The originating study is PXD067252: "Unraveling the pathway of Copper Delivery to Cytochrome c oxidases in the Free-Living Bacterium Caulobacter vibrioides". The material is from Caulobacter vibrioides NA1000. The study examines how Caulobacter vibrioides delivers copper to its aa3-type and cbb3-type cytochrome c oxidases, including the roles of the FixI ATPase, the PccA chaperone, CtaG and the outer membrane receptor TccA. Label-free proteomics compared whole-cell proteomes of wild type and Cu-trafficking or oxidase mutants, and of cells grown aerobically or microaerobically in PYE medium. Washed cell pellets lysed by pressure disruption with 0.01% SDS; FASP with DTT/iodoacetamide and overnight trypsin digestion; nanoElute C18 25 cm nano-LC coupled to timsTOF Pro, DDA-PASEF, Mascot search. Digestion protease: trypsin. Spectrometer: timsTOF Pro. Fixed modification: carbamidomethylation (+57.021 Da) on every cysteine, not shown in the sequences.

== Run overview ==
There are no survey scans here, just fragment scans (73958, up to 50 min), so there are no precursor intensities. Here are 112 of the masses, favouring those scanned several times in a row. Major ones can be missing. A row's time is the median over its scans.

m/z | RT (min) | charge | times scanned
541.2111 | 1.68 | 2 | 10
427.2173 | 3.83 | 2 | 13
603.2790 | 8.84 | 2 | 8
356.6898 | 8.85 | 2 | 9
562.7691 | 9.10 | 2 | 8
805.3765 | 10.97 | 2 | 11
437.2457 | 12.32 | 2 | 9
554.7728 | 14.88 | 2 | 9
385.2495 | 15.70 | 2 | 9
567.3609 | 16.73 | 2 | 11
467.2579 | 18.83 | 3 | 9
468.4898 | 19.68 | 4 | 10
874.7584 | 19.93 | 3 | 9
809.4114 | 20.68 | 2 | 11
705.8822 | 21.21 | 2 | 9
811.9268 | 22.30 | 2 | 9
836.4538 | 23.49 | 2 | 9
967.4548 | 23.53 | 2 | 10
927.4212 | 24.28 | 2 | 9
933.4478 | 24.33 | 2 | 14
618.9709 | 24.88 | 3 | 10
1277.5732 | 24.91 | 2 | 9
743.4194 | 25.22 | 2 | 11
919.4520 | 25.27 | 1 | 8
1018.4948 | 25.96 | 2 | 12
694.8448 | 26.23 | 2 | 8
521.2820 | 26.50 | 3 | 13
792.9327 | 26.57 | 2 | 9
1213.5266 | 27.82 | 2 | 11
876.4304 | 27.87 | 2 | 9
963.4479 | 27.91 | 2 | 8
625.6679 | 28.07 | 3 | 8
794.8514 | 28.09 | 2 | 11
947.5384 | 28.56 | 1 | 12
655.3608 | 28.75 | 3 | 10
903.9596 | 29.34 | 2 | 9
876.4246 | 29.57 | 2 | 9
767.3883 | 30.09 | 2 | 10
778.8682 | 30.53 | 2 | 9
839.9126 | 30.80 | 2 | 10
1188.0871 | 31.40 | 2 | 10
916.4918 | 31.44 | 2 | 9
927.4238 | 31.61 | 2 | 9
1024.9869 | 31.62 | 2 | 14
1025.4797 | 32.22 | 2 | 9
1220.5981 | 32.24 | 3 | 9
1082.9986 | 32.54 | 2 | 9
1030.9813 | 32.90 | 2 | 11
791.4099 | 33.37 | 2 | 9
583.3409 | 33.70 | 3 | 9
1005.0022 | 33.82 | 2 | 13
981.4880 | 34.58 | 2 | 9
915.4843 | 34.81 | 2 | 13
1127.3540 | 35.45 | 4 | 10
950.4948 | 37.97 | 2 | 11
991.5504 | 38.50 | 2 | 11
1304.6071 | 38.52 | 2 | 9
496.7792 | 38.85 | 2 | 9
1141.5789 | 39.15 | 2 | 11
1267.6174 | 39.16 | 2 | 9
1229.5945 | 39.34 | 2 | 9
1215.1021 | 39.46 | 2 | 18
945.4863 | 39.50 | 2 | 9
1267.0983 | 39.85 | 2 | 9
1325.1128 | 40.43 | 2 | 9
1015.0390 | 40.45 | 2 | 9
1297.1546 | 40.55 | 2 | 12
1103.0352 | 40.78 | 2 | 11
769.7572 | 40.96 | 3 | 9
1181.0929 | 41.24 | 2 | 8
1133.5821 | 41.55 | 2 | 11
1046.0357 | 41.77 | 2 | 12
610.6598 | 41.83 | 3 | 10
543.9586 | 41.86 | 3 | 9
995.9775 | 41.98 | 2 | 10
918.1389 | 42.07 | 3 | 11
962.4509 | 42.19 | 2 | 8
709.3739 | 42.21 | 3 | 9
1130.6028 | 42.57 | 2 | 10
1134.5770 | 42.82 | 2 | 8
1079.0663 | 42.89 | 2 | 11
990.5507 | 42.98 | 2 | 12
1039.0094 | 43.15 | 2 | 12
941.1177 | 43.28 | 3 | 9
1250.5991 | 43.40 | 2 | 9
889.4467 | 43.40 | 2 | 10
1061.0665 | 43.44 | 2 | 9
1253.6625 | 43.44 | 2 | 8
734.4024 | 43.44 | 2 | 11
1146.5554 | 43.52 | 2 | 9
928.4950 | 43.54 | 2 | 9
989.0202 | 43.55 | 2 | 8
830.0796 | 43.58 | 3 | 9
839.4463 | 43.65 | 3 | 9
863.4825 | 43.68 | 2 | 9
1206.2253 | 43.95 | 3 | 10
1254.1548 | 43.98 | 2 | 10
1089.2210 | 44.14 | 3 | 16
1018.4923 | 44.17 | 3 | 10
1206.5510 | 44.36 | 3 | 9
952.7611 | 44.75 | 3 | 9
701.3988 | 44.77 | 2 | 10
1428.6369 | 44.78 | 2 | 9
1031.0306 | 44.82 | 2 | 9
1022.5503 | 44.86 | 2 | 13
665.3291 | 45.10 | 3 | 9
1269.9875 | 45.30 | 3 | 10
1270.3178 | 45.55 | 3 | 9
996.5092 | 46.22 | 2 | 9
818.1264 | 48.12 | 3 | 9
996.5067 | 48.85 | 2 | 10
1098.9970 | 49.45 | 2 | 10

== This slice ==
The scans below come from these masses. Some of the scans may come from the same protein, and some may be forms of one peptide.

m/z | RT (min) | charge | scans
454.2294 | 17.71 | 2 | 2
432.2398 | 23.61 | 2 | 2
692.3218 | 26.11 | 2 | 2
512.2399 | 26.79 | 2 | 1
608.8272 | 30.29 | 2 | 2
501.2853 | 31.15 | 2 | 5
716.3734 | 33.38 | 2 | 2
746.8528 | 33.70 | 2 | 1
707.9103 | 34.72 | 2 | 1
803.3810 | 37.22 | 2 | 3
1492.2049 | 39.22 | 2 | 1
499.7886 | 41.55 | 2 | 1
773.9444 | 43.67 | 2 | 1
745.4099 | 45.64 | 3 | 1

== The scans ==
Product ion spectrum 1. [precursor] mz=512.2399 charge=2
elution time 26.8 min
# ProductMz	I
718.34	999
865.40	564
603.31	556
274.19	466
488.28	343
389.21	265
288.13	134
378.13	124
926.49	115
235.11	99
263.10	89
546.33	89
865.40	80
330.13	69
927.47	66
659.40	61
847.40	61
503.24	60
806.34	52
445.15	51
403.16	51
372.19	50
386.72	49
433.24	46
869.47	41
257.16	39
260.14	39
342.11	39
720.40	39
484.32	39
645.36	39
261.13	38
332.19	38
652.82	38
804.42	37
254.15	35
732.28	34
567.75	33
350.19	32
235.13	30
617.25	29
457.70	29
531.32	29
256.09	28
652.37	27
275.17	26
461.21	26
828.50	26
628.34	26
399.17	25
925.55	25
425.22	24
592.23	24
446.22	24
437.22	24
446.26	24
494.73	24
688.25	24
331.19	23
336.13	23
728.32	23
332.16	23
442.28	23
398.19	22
Peptide candidates: {"GTFDDVDVR": "high"}
Explained peaks:
235.11,int. FD-CO
257.16,y2-NH3
263.10,int. FD
274.19,y2
288.13,b3-H2O
330.13,int. DDV
372.19,y3-NH3
378.13,int. FDD
389.21,y3
403.16,b4-H2O
445.15,int. DDVD
488.28,y4
503.24,precursor-H2O 2+
603.31,y5
617.25,b6-H2O
718.34,y6
732.28,b7-H2O
847.40,y7-H2O
865.40,y7

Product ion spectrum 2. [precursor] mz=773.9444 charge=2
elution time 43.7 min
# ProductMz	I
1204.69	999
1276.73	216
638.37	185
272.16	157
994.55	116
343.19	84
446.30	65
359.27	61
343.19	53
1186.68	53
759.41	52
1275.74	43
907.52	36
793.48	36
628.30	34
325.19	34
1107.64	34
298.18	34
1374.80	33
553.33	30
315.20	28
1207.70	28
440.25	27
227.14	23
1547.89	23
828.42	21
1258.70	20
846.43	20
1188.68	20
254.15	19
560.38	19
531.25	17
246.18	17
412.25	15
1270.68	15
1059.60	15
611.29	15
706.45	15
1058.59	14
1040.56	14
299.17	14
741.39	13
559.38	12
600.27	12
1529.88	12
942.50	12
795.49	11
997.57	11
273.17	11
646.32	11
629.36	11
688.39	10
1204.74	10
Peptide candidates: {"TAVAPLSNSFISLVK": "high"}
Explained peaks:
246.18,y2
254.15,b3-H2O
272.16,b3
298.18,int. PLS
315.20,a4
325.19,b4-H2O
343.19,b4
359.27,y3
440.25,b5
446.30,y4
553.33,b6
559.38,y5
629.36,y12-H2O 2+
638.37,y12 2+
646.32,int. PLSNSF
706.45,y6
793.48,y7
907.52,y8
994.55,y9
1107.64,y10
1186.68,y11-H2O
1204.69,y11
1258.70,y12-NH3
1275.74,y12
1374.80,y13

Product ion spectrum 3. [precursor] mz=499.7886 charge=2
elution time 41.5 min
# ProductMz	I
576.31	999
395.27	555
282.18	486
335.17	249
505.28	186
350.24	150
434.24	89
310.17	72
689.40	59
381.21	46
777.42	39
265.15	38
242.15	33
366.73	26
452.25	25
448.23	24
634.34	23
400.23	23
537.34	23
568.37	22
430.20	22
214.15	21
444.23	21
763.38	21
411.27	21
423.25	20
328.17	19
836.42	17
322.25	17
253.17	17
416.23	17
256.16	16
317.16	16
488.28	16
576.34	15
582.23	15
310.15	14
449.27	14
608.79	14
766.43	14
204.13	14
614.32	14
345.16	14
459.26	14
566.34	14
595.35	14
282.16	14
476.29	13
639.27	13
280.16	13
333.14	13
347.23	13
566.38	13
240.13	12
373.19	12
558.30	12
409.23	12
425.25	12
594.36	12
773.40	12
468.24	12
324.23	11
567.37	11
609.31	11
Peptide candidates: no reliable match

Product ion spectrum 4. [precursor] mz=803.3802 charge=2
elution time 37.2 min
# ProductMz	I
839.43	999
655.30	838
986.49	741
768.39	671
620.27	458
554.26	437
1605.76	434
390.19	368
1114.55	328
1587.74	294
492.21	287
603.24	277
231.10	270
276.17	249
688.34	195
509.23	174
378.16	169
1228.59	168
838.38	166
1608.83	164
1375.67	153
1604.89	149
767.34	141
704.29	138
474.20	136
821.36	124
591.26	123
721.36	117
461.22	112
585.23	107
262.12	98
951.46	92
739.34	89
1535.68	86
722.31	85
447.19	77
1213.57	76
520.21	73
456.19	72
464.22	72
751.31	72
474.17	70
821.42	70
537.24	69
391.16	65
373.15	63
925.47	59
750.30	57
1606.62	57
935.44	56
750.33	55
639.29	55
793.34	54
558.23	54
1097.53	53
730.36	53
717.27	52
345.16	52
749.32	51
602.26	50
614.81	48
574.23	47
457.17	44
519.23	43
Peptide candidates: {"TEFNQFALTYDTR": "high"}
Explained peaks:
231.10,b2
262.12,int. FN
276.17,y2
373.15,int. EFN-H2O
378.16,b3
391.16,int. EFN
461.22,int. NQFA
464.22,a4
474.20,b4-H2O
492.21,b4
537.24,y4-NH3
554.26,y4
602.26,b5-H2O
603.24,b5-NH3
614.81,y10 2+
620.27,b5
655.30,y5
688.34,y11 2+
739.34,a6
749.32,b6-H2O
750.30,b6-NH3
767.34,b6
768.39,y6
821.36,b7-NH3
821.42,y7-H2O
838.38,b7
839.43,y7
951.46,b8
986.49,y8
1097.53,y9-NH3
1114.55,y9
1228.59,y10
1375.67,y11
1605.76,precursor

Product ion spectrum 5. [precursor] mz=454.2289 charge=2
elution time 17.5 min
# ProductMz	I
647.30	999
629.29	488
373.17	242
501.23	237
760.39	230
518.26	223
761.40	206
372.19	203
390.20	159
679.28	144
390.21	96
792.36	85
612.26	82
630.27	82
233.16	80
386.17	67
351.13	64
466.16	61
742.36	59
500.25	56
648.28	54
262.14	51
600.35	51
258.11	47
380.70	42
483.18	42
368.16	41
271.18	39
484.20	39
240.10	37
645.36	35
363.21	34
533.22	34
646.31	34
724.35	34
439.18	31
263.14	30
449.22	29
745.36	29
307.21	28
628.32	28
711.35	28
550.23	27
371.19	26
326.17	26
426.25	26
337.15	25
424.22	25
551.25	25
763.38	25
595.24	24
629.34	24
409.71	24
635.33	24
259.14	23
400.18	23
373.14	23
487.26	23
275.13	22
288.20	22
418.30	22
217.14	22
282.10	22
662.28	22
Peptide candidates: {"FLEQQN(+0.98)K": "fairly high"}
Explained peaks:
233.16,a2
262.14,y2
371.19,int. LEQ
372.19,b3-H2O
373.17,y3-NH3
386.17,int. EQQ
390.20,b3
500.25,b4-H2O
501.23,b4-NH3
518.26,b4
629.29,b5-NH3
630.27,y5-NH3
646.31,b5
647.30,y5
742.36,y6-H2O
760.39,y6

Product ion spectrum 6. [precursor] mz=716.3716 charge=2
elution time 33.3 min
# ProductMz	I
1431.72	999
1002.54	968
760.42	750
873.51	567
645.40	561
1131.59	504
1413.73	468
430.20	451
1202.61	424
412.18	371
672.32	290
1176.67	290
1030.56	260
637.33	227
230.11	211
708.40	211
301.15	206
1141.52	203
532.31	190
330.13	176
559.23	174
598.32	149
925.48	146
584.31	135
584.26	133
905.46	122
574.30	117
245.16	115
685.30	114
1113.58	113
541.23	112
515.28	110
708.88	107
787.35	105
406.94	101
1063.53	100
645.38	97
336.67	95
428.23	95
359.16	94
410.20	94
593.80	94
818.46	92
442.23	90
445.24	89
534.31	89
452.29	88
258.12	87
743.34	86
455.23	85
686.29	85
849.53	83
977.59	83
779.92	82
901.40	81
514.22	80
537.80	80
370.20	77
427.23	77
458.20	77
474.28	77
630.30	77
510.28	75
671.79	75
Peptide candidates: {"TGAAEELDLNGTIK": "high"}
Explained peaks:
230.11,b3
301.15,b4
330.13,int. AEE
412.18,b5-H2O
430.20,b5
515.28,y5-NH3
532.31,y5
541.23,b6-H2O
559.23,b6
637.33,y12 2+
645.40,y6
672.32,b7
760.42,y7
787.35,b8
873.51,y8
1002.54,y9
1113.58,y10-H2O
1131.59,y10
1202.61,y11

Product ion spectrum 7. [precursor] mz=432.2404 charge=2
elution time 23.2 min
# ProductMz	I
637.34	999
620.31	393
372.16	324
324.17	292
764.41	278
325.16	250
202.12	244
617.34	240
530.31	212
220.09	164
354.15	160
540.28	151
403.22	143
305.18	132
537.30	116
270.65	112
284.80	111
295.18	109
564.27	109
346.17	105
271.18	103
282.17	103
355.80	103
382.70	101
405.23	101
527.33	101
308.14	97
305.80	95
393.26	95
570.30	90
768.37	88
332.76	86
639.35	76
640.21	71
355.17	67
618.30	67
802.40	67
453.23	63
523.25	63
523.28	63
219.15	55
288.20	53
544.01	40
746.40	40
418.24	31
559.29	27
Peptide candidates: {"VFSHVFK": "high"}
Explained peaks:
219.15,a2
382.70,y6 2+
393.26,y3
453.23,b4-H2O
530.31,y4
570.30,b5
617.34,y5
746.40,y6-H2O
764.41,y6

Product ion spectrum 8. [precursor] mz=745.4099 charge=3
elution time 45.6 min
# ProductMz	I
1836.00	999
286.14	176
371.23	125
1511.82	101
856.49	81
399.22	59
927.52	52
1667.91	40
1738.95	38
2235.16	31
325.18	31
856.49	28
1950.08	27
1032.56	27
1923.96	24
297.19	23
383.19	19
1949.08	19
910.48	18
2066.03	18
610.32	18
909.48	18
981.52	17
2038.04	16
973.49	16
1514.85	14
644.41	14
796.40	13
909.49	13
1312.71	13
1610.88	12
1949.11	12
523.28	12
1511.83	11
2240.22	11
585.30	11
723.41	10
Peptide candidates: {"GLDIPAGVPTSWLAPDLDKLR": "high"}
Explained peaks:
286.14,b3
325.18,int. PAGV
371.23,a4
399.22,b4
585.30,int. PTSWL
644.41,y5
723.41,b8
856.49,y7
927.52,y8
1032.56,y19 2+
1511.82,y13
1610.88,y14
1667.91,y15
1738.95,y16
1836.00,y17
1949.08,y18
1950.08,y18 isotope

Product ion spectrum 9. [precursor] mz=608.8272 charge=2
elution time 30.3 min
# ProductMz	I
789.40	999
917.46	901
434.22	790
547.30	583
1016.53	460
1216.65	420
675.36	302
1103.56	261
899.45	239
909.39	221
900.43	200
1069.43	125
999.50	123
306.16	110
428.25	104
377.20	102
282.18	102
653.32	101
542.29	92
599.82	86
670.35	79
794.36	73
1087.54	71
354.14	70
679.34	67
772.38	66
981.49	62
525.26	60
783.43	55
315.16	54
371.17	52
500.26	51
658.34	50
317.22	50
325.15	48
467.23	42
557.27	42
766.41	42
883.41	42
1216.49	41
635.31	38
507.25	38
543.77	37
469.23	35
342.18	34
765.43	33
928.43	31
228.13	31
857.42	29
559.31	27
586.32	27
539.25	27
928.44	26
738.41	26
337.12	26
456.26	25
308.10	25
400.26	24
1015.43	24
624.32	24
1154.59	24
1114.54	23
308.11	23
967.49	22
Peptide candidates: {"LSVQNQLGAMR": "high"}
Explained peaks:
228.13,int. VQ
282.18,b3-H2O
306.16,y2
315.16,int. SVQ
342.18,int. VQN
371.17,int. QNQ
377.20,y3
400.26,a4
428.25,b4
434.22,y4
500.26,y9-NH3 2+
525.26,b5-NH3
542.29,b5
543.77,y10-NH3 2+
547.30,y5
599.82,precursor-H2O 2+
653.32,b6-NH3
658.34,y6-NH3
670.35,b6
675.36,y6
765.43,b7-H2O
766.41,b7-NH3
772.38,y7-NH3
783.43,b7
789.40,y7
900.43,y8-NH3
917.46,y8
999.50,y9-NH3
1016.53,y9
1103.56,y10
1216.65,precursor
Likely also present: FCDDFEVER (2+), giving b2 308.11, y5 679.34, y6 794.36, y7 909.39, y8 1069.43

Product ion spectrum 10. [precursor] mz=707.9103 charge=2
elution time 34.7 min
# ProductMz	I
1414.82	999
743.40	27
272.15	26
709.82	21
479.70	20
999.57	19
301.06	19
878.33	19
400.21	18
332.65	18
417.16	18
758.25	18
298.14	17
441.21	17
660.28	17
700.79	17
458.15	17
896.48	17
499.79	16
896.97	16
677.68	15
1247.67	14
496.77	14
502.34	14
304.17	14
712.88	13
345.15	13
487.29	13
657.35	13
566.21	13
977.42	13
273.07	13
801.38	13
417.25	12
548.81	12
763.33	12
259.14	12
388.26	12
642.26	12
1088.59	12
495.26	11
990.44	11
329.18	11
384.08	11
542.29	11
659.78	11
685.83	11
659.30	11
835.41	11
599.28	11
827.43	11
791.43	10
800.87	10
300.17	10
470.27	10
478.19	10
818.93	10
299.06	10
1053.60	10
Peptide candidates: {"GFVIVRPETLGAR": "fairly high"}
Explained peaks:
304.17,b3
417.25,b4
499.79,y9 2+
743.40,y7
999.57,b9
1414.82,precursor

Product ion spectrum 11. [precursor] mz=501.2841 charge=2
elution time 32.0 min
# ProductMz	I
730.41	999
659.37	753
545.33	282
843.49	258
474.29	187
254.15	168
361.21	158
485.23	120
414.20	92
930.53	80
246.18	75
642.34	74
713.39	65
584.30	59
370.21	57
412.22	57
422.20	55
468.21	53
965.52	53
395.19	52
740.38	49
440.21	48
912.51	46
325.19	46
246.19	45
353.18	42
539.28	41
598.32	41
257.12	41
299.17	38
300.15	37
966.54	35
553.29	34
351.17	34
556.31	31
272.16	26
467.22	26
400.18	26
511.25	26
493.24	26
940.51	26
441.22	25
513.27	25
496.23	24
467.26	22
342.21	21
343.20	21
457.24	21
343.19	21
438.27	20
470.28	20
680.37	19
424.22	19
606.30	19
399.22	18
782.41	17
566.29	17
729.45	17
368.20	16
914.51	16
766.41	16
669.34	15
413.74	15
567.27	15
Peptide candidates: {"ASLANALDVK": "high"}
Explained peaks:
254.15,b3-H2O
257.12,int. ANA
272.16,b3
300.15,int. ALD
325.19,b4-H2O
343.20,b4
361.21,y3
370.21,int. LANA
399.22,int. ALDV
414.20,int. NALD
440.21,b5-NH3
457.24,b5
474.29,y4
511.25,b6-NH3
545.33,y5
642.34,y6-NH3
659.37,y6
713.39,y7-NH3
730.41,y7
843.49,y8
912.51,y9-H2O
930.53,y9

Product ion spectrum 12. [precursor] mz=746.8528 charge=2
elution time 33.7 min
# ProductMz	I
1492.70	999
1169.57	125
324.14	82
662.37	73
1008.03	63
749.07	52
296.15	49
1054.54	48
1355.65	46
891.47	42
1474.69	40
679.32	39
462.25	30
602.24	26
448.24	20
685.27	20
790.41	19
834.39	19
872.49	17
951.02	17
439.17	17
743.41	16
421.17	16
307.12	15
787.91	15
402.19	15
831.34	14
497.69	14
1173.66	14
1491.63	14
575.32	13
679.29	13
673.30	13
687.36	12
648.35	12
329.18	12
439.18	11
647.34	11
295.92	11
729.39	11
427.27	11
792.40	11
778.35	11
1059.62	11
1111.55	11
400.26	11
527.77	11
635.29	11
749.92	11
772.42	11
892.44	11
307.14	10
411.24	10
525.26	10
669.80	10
Peptide candidates: {"HWDYTQSIGVMR": "high"}
Explained peaks:
296.15,a2
324.14,b2
421.17,b3-H2O
439.17,b3
462.25,y4
527.77,y9 2+
575.32,y5
602.24,b4
662.37,y6
669.80,y11-NH3 2+
685.27,b5-H2O
772.42,y7-H2O
790.41,y7
831.34,b6
891.47,y8
1054.54,y9
1169.57,y10
1355.65,y11
1492.70,precursor

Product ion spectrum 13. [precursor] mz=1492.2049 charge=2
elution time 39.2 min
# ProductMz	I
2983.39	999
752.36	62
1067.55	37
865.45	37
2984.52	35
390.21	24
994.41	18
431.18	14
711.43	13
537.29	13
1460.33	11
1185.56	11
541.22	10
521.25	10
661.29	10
Peptide candidates: {"TEQEATGNYSTGFTTQTVTTLGGTFSQR": "low"}
Explained peaks:
390.21,y3
541.22,b5-H2O
752.36,y7
865.45,y8
994.41,b9
1067.55,y10
2983.39,precursor

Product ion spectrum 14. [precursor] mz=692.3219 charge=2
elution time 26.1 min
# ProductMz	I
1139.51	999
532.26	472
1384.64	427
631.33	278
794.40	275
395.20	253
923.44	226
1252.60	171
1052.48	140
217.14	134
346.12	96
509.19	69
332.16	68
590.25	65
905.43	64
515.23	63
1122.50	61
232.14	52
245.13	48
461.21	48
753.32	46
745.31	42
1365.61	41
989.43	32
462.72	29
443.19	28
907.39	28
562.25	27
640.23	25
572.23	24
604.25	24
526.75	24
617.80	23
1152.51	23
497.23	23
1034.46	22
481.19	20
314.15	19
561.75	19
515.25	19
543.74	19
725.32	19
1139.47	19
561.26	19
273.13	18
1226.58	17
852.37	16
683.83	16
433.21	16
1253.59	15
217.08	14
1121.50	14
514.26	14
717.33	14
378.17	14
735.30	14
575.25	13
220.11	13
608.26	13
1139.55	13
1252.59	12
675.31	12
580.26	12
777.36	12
Peptide candidates: {"MISEEYVHYGR": "high"}
Explained peaks:
217.08,int. SE
217.14,a2
232.14,y2
245.13,b2
314.15,b3-H2O
332.16,b3
346.12,int. SEE
378.17,y3-NH3
395.20,y3
433.21,a4
443.19,b4-H2O
461.21,b4
509.19,int. SEEY
514.26,y4-H2O
515.23,y4-NH3
526.75,y8 2+
532.26,y4
561.26,y9-H2O 2+
561.75,y9-NH3 2+
562.25,a5
572.23,b5-H2O
590.25,b5
617.80,y10-H2O 2+
631.33,y5
735.30,b6-H2O
753.32,b6
777.36,y6-NH3
794.40,y6
852.37,b7
905.43,y7-H2O
923.44,y7
989.43,b8
1034.46,y8-H2O
1052.48,y8
1121.50,y9-H2O
1122.50,y9-NH3
1139.51,y9
1152.51,b9
1252.60,y10

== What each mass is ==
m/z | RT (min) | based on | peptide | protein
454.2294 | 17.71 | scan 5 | FLEQQN(+0.98)K | -
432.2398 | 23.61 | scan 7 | VFSHVFK | VWA domain-containing protein (A0A0H3C952)
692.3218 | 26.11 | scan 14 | MISEEYVHYGR | TonB-dependent receptor (A0A0H3C3S0)
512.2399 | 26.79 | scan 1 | GTFDDVDVR | TonB-dependent receptor (A0A0H3C3S0)
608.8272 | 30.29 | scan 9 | LSVQNQLGAMR | TonB-dependent receptor (A0A0H3C3S0)
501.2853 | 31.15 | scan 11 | ASLANALDVK | TonB-dependent receptor (A0A0H3C3S0)
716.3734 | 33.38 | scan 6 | TGAAEELDLNGTIK | VWA domain-containing protein (A0A0H3C952)
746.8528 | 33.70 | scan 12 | HWDYTQSIGVMR | VWA domain-containing protein (A0A0H3C952)
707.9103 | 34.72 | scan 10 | GFVIVRPETLGAR | Capsular polysaccharide biosynthesis protein (A0A0H3C935)
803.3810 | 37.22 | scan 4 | TEFNQFALTYDTR | TonB-dependent receptor (A0A0H3C3S0)
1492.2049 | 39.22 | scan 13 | TEQEATGNYSTGFTTQTVTTLGGTFSQR (uncertain) | TonB-dependent receptor (A0A0H3C3S0), if the peptide is right
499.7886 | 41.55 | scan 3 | unknown | -
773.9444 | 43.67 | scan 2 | TAVAPLSNSFISLVK | Cystine transport system permease protein (A0A0H3C842)
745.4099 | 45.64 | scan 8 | GLDIPAGVPTSWLAPDLDKLR | TonB-dependent receptor (A0A0H3C3S0)

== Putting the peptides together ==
- Scans 1, 4, 8, 9, 11 and 14: 6 peptides of TonB-dependent receptor (CCNA_00451, A0A0H3C3S0). These scans cover residues 54-63, 397-405, 415-427, 588-608, 626-636 and 993-1003 of its 1013 residues. Scan 13 may belong here too.
- Scans 6, 7 and 12: 3 peptides of VWA domain-containing protein (CCNA_02155, A0A0H3C952). These scans cover residues 61-67, 198-211 and 356-367 of its 392 residues.